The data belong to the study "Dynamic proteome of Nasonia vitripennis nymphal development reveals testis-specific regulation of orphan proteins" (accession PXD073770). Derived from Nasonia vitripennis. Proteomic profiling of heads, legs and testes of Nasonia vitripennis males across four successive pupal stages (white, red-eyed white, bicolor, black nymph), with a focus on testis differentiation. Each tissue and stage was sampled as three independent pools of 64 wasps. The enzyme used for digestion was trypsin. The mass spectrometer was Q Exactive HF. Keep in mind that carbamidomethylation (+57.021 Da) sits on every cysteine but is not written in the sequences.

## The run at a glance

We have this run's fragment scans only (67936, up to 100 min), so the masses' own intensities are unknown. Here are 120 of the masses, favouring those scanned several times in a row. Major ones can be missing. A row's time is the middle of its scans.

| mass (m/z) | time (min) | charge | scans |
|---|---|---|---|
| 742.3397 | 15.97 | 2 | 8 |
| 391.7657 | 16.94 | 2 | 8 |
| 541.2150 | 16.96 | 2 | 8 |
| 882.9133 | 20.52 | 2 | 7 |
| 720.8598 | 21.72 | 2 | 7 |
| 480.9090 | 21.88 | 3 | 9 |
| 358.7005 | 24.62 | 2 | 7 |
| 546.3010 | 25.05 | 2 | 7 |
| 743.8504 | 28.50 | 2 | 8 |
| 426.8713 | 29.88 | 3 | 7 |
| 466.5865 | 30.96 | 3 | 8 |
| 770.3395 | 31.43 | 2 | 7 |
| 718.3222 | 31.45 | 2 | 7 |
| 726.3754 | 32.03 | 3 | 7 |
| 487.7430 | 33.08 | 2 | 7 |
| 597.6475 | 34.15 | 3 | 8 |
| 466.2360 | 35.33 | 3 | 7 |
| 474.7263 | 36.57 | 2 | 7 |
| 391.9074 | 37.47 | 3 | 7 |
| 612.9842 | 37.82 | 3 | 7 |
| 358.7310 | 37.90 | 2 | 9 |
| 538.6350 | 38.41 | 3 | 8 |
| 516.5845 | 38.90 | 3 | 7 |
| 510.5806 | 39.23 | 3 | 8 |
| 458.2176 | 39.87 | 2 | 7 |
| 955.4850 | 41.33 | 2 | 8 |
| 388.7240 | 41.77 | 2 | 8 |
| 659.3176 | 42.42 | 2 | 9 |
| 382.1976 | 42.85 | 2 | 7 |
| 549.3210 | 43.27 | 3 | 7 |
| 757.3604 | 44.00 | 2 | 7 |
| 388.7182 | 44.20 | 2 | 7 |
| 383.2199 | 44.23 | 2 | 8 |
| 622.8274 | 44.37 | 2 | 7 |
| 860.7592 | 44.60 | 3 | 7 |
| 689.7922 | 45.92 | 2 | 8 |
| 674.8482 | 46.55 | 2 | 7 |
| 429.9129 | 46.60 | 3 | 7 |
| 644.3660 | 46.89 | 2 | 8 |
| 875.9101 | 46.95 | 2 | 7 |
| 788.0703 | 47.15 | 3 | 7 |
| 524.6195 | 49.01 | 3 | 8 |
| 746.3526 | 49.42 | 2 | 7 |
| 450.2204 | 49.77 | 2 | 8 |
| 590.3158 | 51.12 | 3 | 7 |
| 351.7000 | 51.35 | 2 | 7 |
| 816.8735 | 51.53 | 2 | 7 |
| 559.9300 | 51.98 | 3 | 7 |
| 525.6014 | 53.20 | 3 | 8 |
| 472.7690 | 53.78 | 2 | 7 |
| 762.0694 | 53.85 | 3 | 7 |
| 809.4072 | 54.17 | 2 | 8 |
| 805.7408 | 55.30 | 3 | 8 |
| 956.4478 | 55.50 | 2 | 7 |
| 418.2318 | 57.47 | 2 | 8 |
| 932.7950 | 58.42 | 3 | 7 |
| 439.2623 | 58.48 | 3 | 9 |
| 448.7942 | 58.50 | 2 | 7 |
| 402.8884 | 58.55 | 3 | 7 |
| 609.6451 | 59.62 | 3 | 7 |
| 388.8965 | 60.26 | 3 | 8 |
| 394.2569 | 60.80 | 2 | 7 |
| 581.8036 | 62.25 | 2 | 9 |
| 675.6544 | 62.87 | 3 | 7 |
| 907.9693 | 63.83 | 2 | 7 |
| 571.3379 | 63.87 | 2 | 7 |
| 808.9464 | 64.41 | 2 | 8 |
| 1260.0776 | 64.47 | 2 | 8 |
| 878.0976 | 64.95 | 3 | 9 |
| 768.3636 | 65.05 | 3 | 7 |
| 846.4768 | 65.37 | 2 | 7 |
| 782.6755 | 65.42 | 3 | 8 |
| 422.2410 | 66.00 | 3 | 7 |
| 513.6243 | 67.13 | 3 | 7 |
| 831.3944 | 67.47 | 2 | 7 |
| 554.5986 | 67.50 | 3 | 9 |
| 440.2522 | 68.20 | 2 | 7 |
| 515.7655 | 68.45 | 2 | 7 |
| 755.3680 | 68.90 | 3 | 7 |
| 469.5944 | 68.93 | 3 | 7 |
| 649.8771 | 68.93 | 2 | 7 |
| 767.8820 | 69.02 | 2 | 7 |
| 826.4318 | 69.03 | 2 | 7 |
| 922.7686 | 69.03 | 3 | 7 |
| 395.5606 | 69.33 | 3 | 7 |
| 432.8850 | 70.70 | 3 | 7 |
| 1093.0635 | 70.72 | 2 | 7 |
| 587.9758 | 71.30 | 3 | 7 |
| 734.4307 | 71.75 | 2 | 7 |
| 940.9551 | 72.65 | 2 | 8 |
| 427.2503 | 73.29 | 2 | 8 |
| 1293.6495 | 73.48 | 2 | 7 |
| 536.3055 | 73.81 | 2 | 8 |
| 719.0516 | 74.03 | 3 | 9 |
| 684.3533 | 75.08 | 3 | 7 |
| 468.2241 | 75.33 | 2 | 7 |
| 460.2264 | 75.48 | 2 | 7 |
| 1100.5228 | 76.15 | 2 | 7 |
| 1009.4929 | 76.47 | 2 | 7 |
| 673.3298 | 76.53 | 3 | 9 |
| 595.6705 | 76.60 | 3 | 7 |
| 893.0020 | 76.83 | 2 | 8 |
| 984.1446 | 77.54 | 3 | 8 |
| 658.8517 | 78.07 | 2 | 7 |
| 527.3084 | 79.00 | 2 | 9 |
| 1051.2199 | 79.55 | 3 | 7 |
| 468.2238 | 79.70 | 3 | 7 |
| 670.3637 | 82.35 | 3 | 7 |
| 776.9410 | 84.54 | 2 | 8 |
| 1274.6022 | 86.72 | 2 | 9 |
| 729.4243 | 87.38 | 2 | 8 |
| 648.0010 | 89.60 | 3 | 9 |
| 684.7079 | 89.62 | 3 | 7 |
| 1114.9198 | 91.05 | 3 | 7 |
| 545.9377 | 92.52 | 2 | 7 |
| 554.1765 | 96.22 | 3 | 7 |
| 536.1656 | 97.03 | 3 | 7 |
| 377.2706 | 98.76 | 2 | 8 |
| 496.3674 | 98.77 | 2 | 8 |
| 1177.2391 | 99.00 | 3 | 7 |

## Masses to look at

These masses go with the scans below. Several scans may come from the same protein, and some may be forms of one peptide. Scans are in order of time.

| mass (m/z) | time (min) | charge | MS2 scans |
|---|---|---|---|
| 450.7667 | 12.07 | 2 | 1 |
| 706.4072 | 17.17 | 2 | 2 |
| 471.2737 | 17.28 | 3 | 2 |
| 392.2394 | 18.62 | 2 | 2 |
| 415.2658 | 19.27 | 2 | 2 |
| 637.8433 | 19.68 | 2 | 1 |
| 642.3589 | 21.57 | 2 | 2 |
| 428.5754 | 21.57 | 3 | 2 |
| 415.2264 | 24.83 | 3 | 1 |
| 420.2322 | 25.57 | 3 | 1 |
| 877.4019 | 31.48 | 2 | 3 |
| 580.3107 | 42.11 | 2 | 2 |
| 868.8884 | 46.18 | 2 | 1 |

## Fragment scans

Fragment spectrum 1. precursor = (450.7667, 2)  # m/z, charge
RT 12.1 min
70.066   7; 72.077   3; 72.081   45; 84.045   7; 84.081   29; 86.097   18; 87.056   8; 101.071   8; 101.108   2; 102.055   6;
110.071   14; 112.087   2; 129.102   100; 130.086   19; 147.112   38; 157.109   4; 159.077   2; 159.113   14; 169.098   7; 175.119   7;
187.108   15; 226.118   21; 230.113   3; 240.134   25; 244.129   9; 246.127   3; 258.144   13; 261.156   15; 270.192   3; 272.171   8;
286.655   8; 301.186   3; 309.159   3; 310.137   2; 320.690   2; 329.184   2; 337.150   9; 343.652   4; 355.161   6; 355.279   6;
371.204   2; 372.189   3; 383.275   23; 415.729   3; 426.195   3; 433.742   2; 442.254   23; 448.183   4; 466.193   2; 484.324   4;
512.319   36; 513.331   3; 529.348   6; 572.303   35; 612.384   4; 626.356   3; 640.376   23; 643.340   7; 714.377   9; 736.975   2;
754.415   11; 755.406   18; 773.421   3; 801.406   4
Top candidate: RLLEQNK, very strong, 99%
Fragment matches: 84.045 is immonium E-H2O, 84.081 is immonium K-NH3, 86.097 is immonium L/I, 87.056 is immonium N, 101.071 is immonium Q, 101.108 is immonium K, 102.055 is immonium E, 112.087 is immonium R-NH3, 129.102 is y1-H2O+, 130.086 is y1-NH3+, 147.112 is y1+, 244.129 is y2-NH3+, 261.156 is y2+, 270.192 is b2+, 320.690 is b5++, 355.279 is a3+, 371.204 is y3-H2O+, 372.189 is y3-NH3+, 383.275 is b3+, 442.254 is p-NH3++, 484.324 is a4+, 512.319 is b4+, 612.384 is a5+, 640.376 is b5+, 754.415 is b6+

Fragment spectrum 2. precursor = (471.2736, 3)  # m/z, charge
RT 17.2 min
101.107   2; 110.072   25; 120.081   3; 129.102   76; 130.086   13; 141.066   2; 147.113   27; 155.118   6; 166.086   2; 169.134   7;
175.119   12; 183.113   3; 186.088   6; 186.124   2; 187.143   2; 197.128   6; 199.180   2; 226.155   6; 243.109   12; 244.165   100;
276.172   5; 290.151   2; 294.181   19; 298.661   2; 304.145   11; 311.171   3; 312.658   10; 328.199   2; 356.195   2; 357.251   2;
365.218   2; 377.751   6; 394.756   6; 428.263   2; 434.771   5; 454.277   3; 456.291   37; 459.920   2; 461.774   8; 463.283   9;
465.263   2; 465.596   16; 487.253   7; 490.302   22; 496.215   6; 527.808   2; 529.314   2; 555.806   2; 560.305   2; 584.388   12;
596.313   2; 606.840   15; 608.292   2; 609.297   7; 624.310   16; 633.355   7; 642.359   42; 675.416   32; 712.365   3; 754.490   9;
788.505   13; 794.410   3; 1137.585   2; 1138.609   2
Top candidate: KAGTEHLGKPVFK, very strong, 99%
Fragment matches: 101.107 is a1+, 110.072 is immonium H, 120.081 is immonium F, 129.102 is y1-H2O+, 130.086 is y1-NH3+, 147.113 is y1+, 183.113 is b2-NH3+, 186.124 is internal GK, 197.128 is y3++, 226.155 is internal KP, 276.172 is y2-H2O+, 294.181 is y2+, 304.145 is b6-NH3++, 312.658 is b6++, 394.756 is y7++, 463.283 is y8++, 465.263 is p-H2O+++, 465.596 is p-NH3+++, 487.253 is b5+, 490.302 is y4+, 527.808 is y9++, 596.313 is a6+, 606.840 is y11++, 624.310 is b6+, 633.355 is b12++, 642.359 is y12++, 675.416 is y6+, 788.505 is y7+, 794.410 is b8+
Looks chimeric with: ANGLKPIAR [z=2] - 175.119 is y1+, 186.088 is b2+, 243.109 is b3+, 356.195 is b4+, 456.291 is y4+, 584.388 is y5+, 754.490 is y7+

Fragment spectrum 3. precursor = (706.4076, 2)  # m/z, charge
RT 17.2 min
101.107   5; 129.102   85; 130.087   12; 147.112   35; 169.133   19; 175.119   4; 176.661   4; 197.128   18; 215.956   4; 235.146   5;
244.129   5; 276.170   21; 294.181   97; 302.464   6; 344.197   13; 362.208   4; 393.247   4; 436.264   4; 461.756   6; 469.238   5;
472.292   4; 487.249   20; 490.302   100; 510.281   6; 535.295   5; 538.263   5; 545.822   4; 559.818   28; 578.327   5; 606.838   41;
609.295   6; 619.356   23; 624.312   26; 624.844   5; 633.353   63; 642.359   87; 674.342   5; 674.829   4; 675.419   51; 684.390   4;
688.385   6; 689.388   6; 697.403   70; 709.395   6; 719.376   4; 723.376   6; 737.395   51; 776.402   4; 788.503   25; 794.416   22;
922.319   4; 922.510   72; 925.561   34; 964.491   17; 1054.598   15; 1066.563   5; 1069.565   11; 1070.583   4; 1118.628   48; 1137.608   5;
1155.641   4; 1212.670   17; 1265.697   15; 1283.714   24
The same neutral mass as scan 2, in a different charge state and at about the same time. Shared peaks include scan 2's b12++, y1+, y2+, y4+, y6+, y7+, y11++ and y12++.
Top candidate: KAGTEHLGKPVFK, very strong, 99%
Fragment matches: 101.107 is a1+, 129.102 is y1-H2O+, 130.087 is y1-NH3+, 147.112 is y1+, 169.133 is internal PV-CO, 197.128 is internal PV, 276.170 is y2-H2O+, 294.181 is y2+, 344.197 is internal PVF, 393.247 is y3+, 436.264 is internal HLGK, 461.756 is b9++, 469.238 is b5-H2O+, 472.292 is y4-H2O+, 487.249 is b5+, 490.302 is y4+, 510.281 is b10++, 559.818 is b11++, 578.327 is y10++, 606.838 is y11++, 624.312 is b6+, 624.844 is b12-NH3++, 633.353 is b12++, 642.359 is y12++, 675.419 is y6+, 697.403 is p-H2O++, 709.395 is a7+, 719.376 is b7-H2O+, 737.395 is b7+, 776.402 is b8-H2O+, 788.503 is y7+, 794.416 is b8+, 922.510 is b9+, 925.561 is y8+, 1054.598 is y9+, 1118.628 is b11+, 1155.641 is y10+, 1212.670 is y11+, 1265.697 is b12+, 1283.714 is y12+

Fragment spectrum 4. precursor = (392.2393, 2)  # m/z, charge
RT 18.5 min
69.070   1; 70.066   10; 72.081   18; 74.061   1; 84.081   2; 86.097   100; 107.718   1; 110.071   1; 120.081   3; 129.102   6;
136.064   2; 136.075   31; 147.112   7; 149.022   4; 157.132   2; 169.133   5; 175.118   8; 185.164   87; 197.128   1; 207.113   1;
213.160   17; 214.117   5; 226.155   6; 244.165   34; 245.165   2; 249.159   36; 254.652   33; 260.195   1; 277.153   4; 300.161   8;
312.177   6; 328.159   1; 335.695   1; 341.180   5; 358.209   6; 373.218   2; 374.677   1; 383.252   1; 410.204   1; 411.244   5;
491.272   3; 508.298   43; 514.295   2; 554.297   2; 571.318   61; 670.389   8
Top candidate: IVGGVNPK, very strong, 99%
Fragment matches: 70.066 is immonium P, 72.081 is immonium V, 84.081 is immonium K-NH3, 86.097 is immonium L/I, 129.102 is y1-H2O+, 147.112 is y1+, 185.164 is a2+, 213.160 is b2+, 214.117 is internal VN, 226.155 is y2-H2O+, 244.165 is y2+, 328.159 is internal GGVN, 335.695 is y7++, 341.180 is y3-NH3+, 358.209 is y3+, 514.295 is y5+, 554.297 is y6-NH3+, 571.318 is y6+, 670.389 is y7+

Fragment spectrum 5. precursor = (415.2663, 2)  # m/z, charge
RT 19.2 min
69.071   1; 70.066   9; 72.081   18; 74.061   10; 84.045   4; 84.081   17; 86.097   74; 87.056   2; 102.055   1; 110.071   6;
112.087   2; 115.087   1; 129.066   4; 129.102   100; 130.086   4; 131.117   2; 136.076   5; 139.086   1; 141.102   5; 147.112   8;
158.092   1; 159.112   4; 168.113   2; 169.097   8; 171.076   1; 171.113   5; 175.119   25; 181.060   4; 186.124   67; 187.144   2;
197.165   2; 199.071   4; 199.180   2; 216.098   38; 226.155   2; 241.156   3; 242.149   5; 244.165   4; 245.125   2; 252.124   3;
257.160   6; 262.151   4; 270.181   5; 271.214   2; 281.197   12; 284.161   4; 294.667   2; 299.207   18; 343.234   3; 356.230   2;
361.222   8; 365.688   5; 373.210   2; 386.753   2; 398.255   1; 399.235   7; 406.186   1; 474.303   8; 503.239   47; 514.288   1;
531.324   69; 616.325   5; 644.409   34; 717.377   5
Top candidate: GKIGIVSR, very strong, 99%
Fragment matches: 72.081 is immonium V, 84.081 is immonium K-NH3, 86.097 is immonium L/I, 112.087 is immonium R-NH3, 158.092 is y1-NH3+, 168.113 is b2-H2O+, 169.097 is b2-NH3+, 171.113 is internal IG, 175.119 is y1+, 186.124 is b2+, 226.155 is b5-H2O++, 245.125 is y2-NH3+, 257.160 is y5-H2O++, 262.151 is y2+, 270.181 is internal GIV, 271.214 is a3+, 281.197 is b3-H2O+, 299.207 is b3+, 356.230 is b4+, 361.222 is y3+, 386.753 is y7++, 474.303 is y4+, 531.324 is y5+, 644.409 is y6+

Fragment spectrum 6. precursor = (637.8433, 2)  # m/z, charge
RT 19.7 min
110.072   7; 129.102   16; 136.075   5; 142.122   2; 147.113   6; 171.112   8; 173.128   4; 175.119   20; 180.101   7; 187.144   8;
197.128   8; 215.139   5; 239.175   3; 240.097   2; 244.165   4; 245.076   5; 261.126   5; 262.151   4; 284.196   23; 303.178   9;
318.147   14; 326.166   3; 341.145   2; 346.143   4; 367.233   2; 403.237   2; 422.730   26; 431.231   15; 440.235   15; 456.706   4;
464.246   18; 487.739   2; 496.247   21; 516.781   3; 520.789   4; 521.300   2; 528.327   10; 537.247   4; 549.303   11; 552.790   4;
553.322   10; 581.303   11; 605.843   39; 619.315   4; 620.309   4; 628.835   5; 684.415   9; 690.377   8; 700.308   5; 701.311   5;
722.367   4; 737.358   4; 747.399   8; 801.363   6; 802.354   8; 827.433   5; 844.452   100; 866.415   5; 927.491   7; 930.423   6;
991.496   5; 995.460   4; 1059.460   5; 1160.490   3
Top candidate: IGIM[Oxidation]PGHIHQR, very strong, 99%
Fragment matches: 110.072 is immonium H, 171.112 is b2+, 175.119 is y1+, 261.126 is internal IM[Oxidation], 284.196 is b3+, 303.178 is y2+, 318.147 is internal GIM[Oxidation], 367.233 is b4-CH4SO+, 403.237 is a4+, 422.730 is y7++, 431.231 is b4+, 440.235 is y3+, 464.246 is y8-CH4SO++, 487.739 is y8-NH3++, 496.247 is y8++, 520.789 is y9-CH4SO++, 549.303 is y10-CH4SO++, 552.790 is y9++, 553.322 is y4+, 581.303 is y10++, 605.843 is p-CH4SO++, 628.835 is p-H2O++, 690.377 is y5+, 722.367 is b7+, 747.399 is y6+, 827.433 is y7-NH3+, 844.452 is y7+, 927.491 is y8-CH4SO+, 991.496 is y8+

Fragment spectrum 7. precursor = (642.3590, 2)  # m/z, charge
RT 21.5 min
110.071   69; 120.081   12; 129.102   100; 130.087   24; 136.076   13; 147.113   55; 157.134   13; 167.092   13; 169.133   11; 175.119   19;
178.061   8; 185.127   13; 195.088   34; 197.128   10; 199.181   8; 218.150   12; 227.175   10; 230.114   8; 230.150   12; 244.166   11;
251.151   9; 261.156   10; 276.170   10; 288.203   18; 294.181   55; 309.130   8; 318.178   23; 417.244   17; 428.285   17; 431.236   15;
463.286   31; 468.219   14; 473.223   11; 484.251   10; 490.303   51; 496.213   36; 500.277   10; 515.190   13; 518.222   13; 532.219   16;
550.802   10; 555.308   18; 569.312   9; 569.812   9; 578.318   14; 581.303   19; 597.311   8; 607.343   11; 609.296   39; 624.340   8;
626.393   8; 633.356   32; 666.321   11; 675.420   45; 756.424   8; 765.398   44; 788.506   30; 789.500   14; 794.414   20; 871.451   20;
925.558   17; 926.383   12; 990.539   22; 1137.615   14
Relative to scan 2, this peptide measures about 128.10 Da lighter. Shared peaks include scan 2's y1+, y2+, y4+, y6+, y7+ and y8++. Moved by the same mass, divided by the ion's charge: scan 2's b6+ to 496.213 (b5+ here), b8+ to 666.321 (b7+ here), b12++ to 569.312 (b11++ here).
Top candidate: AGTEHLGKPVFK, very strong, 99%
Fragment matches: 110.071 is immonium H, 120.081 is immonium F, 129.102 is y1-H2O+, 130.087 is y1-NH3+, 147.113 is y1+, 169.133 is internal PV-CO, 197.128 is internal PV, 230.114 is b3+, 251.151 is internal HL, 276.170 is y2-H2O+, 294.181 is y2+, 463.286 is y8++, 468.219 is a5+, 490.303 is y4+, 496.213 is b5+, 569.312 is b11++, 569.812 is y10-NH3++, 581.303 is a6+, 609.296 is b6+, 633.356 is p-H2O++, 666.321 is b7+, 675.420 is y6+, 788.506 is y7+, 794.414 is b8+, 925.558 is y8+, 990.539 is b10+, 1137.615 is b11+

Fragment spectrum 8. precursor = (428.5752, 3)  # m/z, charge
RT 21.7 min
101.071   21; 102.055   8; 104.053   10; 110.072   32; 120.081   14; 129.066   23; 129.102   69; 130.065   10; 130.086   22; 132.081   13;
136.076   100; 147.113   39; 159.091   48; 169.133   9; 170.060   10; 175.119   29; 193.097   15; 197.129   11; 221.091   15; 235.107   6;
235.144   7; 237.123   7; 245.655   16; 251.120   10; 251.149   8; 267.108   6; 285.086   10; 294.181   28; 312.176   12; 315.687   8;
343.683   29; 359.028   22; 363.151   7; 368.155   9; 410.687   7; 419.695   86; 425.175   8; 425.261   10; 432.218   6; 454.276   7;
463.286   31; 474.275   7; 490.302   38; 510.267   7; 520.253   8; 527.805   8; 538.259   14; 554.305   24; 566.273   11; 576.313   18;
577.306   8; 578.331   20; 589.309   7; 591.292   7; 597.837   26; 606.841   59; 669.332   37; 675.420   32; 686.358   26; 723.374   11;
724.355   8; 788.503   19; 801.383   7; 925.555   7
The same neutral mass as scan 7, in a different charge state and at about the same time. Shared peaks include that scan's y1+, y2+, y4+, y6+, y7+, y8+ and y8++.
Top candidate: AGTEHLGKPVFK, very strong, 99%
Fragment matches: 101.071 is a2+, 102.055 is immonium E, 110.072 is immonium H, 120.081 is immonium F, 129.066 is b2+, 129.102 is y1-H2O+, 130.086 is y1-NH3+, 147.113 is y1+, 197.129 is y3++, 245.655 is y4++, 294.181 is y2+, 368.155 is internal TEH, 425.175 is internal GTEH, 463.286 is y8++, 490.302 is y4+, 527.805 is y9++, 578.331 is y10++, 591.292 is b6-H2O+, 597.837 is y11-H2O++, 606.841 is y11++, 675.420 is y6+, 788.503 is y7+, 925.555 is y8+

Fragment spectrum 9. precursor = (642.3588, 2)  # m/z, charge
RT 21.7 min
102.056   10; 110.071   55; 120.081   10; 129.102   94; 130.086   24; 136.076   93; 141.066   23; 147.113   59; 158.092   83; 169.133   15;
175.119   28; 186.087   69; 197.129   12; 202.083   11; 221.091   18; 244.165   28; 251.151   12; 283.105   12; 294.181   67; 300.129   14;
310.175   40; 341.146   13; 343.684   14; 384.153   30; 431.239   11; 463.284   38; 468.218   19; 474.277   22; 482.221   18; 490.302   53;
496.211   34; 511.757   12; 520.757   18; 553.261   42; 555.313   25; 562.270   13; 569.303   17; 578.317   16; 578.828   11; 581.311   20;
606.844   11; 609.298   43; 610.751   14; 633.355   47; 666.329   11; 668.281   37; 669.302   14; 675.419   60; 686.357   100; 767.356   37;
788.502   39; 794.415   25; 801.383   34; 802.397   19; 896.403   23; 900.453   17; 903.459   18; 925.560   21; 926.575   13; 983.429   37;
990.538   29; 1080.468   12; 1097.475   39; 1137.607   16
The same precursor as scan 7 and at about the same time. Shared peaks include scan 7's b11++, y1+, y2+, y4+, y6+, y7+, y8+ and y8++.
Top candidate: AGTEHLGKPVFK, very strong, 99%
Fragment matches: 102.056 is immonium E, 110.071 is immonium H, 120.081 is immonium F, 129.102 is y1-H2O+, 130.086 is y1-NH3+, 147.113 is y1+, 294.181 is y2+, 341.146 is b4-H2O+, 463.284 is y8++, 468.218 is a5+, 490.302 is y4+, 496.211 is b5+, 569.303 is b11++, 606.844 is y11++, 609.298 is b6+, 633.355 is p-H2O++, 675.419 is y6+, 788.502 is y7+, 794.415 is b8+, 925.560 is y8+, 990.538 is b10+, 1137.607 is b11+
Looks chimeric with: NANSEVDAGDYK [z=2] - 186.087 is b2+, 300.129 is b3+, 310.175 is y2+, 482.221 is y4+, 553.261 is y5+, 767.356 is y7+, 896.403 is y8+, 983.429 is y9+, 1097.475 is y10+

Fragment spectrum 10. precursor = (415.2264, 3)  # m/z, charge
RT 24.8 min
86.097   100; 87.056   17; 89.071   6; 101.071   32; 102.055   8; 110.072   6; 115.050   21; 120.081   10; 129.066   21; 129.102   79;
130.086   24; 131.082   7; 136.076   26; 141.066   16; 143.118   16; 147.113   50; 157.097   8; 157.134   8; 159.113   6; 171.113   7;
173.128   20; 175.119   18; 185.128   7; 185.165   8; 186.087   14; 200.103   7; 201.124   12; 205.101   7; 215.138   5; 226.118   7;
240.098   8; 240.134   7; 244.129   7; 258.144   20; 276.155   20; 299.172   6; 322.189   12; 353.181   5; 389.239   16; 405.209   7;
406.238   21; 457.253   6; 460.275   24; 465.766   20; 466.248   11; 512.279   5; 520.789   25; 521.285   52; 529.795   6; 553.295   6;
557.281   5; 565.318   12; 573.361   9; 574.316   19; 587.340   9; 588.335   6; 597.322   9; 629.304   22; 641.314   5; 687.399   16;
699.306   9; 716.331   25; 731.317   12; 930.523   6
Top candidate: GGAQDKINALEK, very strong, 99%
Fragment matches: 86.097 is immonium L/I, 87.056 is a2+, 101.071 is immonium Q, 102.055 is immonium E, 115.050 is b2+, 129.066 is internal GA, 129.102 is y1-H2O+, 130.086 is y1-NH3+, 147.113 is y1+, 157.134 is internal AL-CO, 185.128 is internal AL, 186.087 is b3+, 200.103 is internal AQ, 244.129 is internal DK, 258.144 is y2-H2O+, 276.155 is y2+, 299.172 is internal INA, 389.239 is y3+, 457.253 is y8-NH3++, 460.275 is y4+, 465.766 is y8++, 520.789 is y9-H2O++, 521.285 is y9-NH3++, 529.795 is y9++, 565.318 is y10++, 574.316 is y5+, 687.399 is y6+, 930.523 is y8+

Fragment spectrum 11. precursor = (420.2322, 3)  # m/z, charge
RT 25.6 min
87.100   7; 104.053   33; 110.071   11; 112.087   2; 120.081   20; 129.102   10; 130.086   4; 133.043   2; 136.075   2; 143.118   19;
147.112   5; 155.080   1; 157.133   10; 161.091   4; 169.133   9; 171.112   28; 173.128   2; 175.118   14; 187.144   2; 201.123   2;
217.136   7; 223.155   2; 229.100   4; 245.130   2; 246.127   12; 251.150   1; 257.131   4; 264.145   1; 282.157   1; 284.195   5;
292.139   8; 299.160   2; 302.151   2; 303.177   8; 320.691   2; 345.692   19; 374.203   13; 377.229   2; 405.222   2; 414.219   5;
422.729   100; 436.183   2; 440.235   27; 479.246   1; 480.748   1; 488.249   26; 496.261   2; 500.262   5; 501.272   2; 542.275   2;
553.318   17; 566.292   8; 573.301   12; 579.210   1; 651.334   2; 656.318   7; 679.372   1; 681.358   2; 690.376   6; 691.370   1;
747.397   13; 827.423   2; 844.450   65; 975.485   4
Relative to scan 6, this peptide measures about 16.00 Da lighter. Recurring here: scan 6's y1+, y2+, y3+, y4+, y5+, y6+, y7+ and y7++. Moved by the same mass, divided by the ion's charge: that scan's y8+ to 975.485, y8++ to 488.249, y10++ to 573.301.
Top candidate: IGIMPGHIHQR, very strong, 99%
Fragment matches: 104.053 is immonium M, 110.071 is immonium H, 112.087 is immonium R-NH3, 143.118 is a2+, 155.080 is internal PG, 171.112 is b2+, 175.118 is y1+, 217.136 is internal IM-CO, 223.155 is internal HI-CO, 229.100 is internal MP, 245.130 is internal IM, 251.150 is internal HI, 284.195 is b3+, 292.139 is internal PGH, 302.151 is internal GIM, 303.177 is y2+, 345.692 is y5++, 374.203 is y6++, 405.222 is internal PGHI, 414.219 is y7-NH3++, 422.729 is y7++, 440.235 is y3+, 488.249 is y8++, 553.318 is y4+, 573.301 is y10++, 690.376 is y5+, 747.397 is y6+, 827.423 is y7-NH3+, 844.450 is y7+, 975.485 is y8+

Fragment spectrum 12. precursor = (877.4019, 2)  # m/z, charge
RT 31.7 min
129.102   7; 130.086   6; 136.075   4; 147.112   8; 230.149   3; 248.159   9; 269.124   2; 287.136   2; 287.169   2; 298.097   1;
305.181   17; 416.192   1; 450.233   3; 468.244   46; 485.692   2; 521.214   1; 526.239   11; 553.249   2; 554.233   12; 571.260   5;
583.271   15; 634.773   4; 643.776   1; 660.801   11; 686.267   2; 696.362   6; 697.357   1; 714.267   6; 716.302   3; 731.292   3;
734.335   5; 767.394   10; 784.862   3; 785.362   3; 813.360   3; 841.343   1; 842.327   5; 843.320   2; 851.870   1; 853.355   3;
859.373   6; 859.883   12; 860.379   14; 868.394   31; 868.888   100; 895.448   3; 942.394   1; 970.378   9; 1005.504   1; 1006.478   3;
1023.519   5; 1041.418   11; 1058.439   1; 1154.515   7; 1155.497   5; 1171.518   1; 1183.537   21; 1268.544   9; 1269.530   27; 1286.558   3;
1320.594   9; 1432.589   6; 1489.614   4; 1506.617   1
Top candidate: QGTFHCQQALDYGTK, very strong, 99%
Fragment matches: 129.102 is y1-H2O+, 130.086 is y1-NH3+, 136.075 is immonium Y, 147.112 is y1+, 230.149 is y2-H2O+, 248.159 is y2+, 269.124 is b3-H2O+, 287.136 is b3+, 287.169 is y3-H2O+, 298.097 is internal HC, 305.181 is y3+, 416.192 is b4-H2O+, 450.233 is y4-H2O+, 468.244 is y4+, 485.692 is b8-NH3++, 521.214 is b9-NH3++, 553.249 is b5-H2O+, 554.233 is b5-NH3+, 571.260 is b5+, 583.271 is y5+, 634.773 is b11-H2O++, 643.776 is b11++, 660.801 is y11++, 696.362 is y6+, 714.267 is b6-NH3+, 716.302 is b12-H2O++, 731.292 is b6+, 734.335 is y12++, 767.394 is y7+, 784.862 is y13++, 785.362 is y13++ isotope, 813.360 is y14++, 841.343 is b7-H2O+, 842.327 is b7-NH3+, 868.394 is p-H2O++, 868.888 is p-NH3++, 895.448 is y8+, 970.378 is b8-NH3+, 1005.504 is y9-H2O+, 1006.478 is y9-NH3+, 1041.418 is b9-NH3+, 1058.439 is b9+, 1171.518 is b10+, 1183.537 is y10+, 1268.544 is b11-H2O+, 1269.530 is b11-NH3+, 1286.558 is b11+, 1320.594 is y11+, 1432.589 is b12-NH3+, 1489.614 is b13-NH3+

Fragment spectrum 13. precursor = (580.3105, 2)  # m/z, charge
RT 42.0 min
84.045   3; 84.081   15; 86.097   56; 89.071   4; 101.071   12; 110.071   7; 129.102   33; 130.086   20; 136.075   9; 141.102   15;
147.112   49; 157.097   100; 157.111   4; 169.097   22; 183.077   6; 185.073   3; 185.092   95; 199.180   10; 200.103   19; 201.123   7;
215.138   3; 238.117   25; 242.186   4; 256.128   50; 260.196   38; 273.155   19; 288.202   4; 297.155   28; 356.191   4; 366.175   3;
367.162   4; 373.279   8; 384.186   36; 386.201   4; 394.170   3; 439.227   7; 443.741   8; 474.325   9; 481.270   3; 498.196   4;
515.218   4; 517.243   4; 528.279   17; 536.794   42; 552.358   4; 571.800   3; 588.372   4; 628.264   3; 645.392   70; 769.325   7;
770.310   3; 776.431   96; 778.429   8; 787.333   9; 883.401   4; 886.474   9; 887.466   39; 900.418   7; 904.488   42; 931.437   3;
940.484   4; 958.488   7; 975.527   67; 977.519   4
Top candidate: SPAQMGNTLLK, very strong, 99%
Fragment matches: 84.045 is immonium Q-NH3, 84.081 is immonium K-NH3, 86.097 is immonium L/I, 101.071 is immonium Q, 129.102 is y1-H2O+, 130.086 is y1-NH3+, 141.102 is internal PA-CO, 147.112 is y1+, 157.097 is a2+, 169.097 is internal PA, 185.092 is b2+, 200.103 is internal AQ, 215.138 is internal TL, 238.117 is b3-H2O+, 242.186 is y2-H2O+, 256.128 is b3+, 260.196 is y2+, 297.155 is internal PAQ, 356.191 is a4+, 366.175 is b4-H2O+, 367.162 is b4-NH3+, 373.279 is y3+, 384.186 is b4+, 386.201 is internal GNTL, 443.741 is y8-H2O++, 474.325 is y4+, 498.196 is b5-NH3+, 528.279 is y10-NH3++, 536.794 is y10++, 571.800 is p-NH3++, 588.372 is y5+, 645.392 is y6+, 769.325 is b8-H2O+, 770.310 is b8-NH3+, 776.431 is y7+, 787.333 is b8+, 883.401 is b9-NH3+, 886.474 is y8-H2O+, 887.466 is y8-NH3+, 900.418 is b9+, 904.488 is y8+, 958.488 is y9-NH3+, 975.527 is y9+

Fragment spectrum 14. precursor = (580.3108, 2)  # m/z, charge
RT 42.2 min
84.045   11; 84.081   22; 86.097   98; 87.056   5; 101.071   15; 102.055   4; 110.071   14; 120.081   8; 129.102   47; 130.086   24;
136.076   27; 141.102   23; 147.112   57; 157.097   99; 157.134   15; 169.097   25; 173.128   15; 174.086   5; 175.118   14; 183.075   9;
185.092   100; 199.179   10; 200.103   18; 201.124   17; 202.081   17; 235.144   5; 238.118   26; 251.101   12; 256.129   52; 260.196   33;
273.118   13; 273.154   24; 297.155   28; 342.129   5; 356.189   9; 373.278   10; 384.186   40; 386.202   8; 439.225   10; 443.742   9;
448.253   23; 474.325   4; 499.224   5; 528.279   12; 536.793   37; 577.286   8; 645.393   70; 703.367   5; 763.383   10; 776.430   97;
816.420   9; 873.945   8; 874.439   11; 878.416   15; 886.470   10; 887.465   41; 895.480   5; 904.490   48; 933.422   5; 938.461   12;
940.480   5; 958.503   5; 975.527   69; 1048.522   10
The same precursor as scan 13 and at about the same time. The peaks in common include that scan's y2+, y3+, y4+, y6+, y7+, y8+, y9+ and y10++.
Top candidate: SPAQMGNTLLK, very strong, 99%
Fragment matches: 84.045 is immonium Q-NH3, 84.081 is immonium K-NH3, 86.097 is immonium L/I, 87.056 is immonium N, 101.071 is immonium Q, 129.102 is y1-H2O+, 130.086 is y1-NH3+, 141.102 is internal PA-CO, 147.112 is y1+, 157.097 is a2+, 169.097 is internal PA, 185.092 is b2+, 200.103 is internal AQ, 238.118 is b3-H2O+, 256.129 is b3+, 260.196 is y2+, 273.118 is internal GNT, 297.155 is internal PAQ, 356.189 is a4+, 373.278 is y3+, 384.186 is b4+, 386.202 is internal GNTL, 443.742 is y8-H2O++, 474.325 is y4+, 528.279 is y10-NH3++, 536.793 is y10++, 645.393 is y6+, 776.430 is y7+, 886.470 is y8-H2O+, 887.465 is y8-NH3+, 904.490 is y8+, 958.503 is y9-NH3+, 975.527 is y9+

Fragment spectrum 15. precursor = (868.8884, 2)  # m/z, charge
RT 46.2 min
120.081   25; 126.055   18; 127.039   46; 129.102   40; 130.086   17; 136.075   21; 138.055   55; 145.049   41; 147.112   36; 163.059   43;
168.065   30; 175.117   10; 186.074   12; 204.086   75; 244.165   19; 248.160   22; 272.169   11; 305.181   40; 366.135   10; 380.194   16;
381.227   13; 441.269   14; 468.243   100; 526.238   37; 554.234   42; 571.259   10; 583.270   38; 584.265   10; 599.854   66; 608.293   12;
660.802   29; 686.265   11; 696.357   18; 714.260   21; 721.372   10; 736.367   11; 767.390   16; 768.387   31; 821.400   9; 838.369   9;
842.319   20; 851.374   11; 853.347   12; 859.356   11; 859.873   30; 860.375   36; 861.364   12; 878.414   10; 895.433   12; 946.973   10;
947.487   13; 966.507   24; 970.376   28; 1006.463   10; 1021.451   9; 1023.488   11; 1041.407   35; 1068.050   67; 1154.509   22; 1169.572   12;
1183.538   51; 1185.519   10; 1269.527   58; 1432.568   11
Against scan 12, this peptide measures about 17.03 Da lighter. Recurring here: scan 12's y2+, y3+, y4+, y5+, y6+, y7+, y10+ and y11++. Shifted by that mass: scan 12's b5+ to 554.234, b6+ to 714.260, b9+ to 1041.407, b10+ to 1154.509, b11+ to 1269.527.
Top candidate: [Gln->pyro-Glu]-QGTFHCQQALDYGTK, very strong, 99%
Fragment matches: 120.081 is immonium F, 129.102 is y1-H2O+, 130.086 is y1-NH3+, 136.075 is immonium Y, 147.112 is y1+, 248.160 is y2+, 305.181 is y3+, 468.243 is y4+, 526.238 is a5+, 554.234 is b5+, 583.270 is y5+, 660.802 is y11++, 686.265 is a6+, 696.357 is y6+, 714.260 is b6+, 767.390 is y7+, 842.319 is b7+, 859.873 is p-H2O++, 860.375 is p-NH3++, 878.414 is y8-NH3+, 970.376 is b8+, 1041.407 is b9+, 1154.509 is b10+, 1183.538 is y10+, 1269.527 is b11+

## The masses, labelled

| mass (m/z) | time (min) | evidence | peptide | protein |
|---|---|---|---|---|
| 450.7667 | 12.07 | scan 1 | RLLEQNK | Succinate--CoA ligase [ADP/GDP-forming] subunit alpha, mitochondrial (A0A7M7IVN7) |
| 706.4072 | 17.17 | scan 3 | KAGTEHLGKPVFK | Succinate--CoA ligase [ADP/GDP-forming] subunit alpha, mitochondrial (A0A7M7IVN7) |
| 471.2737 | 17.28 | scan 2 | KAGTEHLGKPVFK | Succinate--CoA ligase [ADP/GDP-forming] subunit alpha, mitochondrial (A0A7M7IVN7) |
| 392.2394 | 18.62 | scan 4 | IVGGVNPK | Succinate--CoA ligase [ADP/GDP-forming] subunit alpha, mitochondrial (A0A7M7IVN7) |
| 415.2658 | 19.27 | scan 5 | GKIGIVSR | Succinate--CoA ligase [ADP/GDP-forming] subunit alpha, mitochondrial (A0A7M7IVN7) |
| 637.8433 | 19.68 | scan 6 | IGIM[Oxidation]PGHIHQR | Succinate--CoA ligase [ADP/GDP-forming] subunit alpha, mitochondrial (A0A7M7IVN7) |
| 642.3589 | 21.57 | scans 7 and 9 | AGTEHLGKPVFK | Succinate--CoA ligase [ADP/GDP-forming] subunit alpha, mitochondrial (A0A7M7IVN7) |
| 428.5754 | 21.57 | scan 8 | AGTEHLGKPVFK | Succinate--CoA ligase [ADP/GDP-forming] subunit alpha, mitochondrial (A0A7M7IVN7) |
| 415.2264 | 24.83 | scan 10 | GGAQDKINALEK | Succinate--CoA ligase [ADP/GDP-forming] subunit alpha, mitochondrial (A0A7M7IVN7) |
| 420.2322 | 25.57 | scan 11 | IGIMPGHIHQR | Succinate--CoA ligase [ADP/GDP-forming] subunit alpha, mitochondrial (A0A7M7IVN7) |
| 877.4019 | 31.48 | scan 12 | QGTFHCQQALDYGTK | Succinate--CoA ligase [ADP/GDP-forming] subunit alpha, mitochondrial (A0A7M7IVN7) |
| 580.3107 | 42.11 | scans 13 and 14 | SPAQMGNTLLK | Succinate--CoA ligase [ADP/GDP-forming] subunit alpha, mitochondrial (A0A7M7IVN7) |
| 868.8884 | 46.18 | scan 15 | [Gln->pyro-Glu]-QGTFHCQQALDYGTK | Succinate--CoA ligase [ADP/GDP-forming] subunit alpha, mitochondrial (A0A7M7IVN7) |

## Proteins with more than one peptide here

- Scans 1, 2, 3, 4, 5, 6, 7, 8, 9, 10, 11, 12, 13, 14 and 15: 9 peptides of Succinate--CoA ligase [ADP/GDP-forming] subunit alpha, mitochondrial (A0A7M7IVN7). These scans cover residues 52-87, 143-149, 168-186, 294-305 and 313-323 of its 331 residues.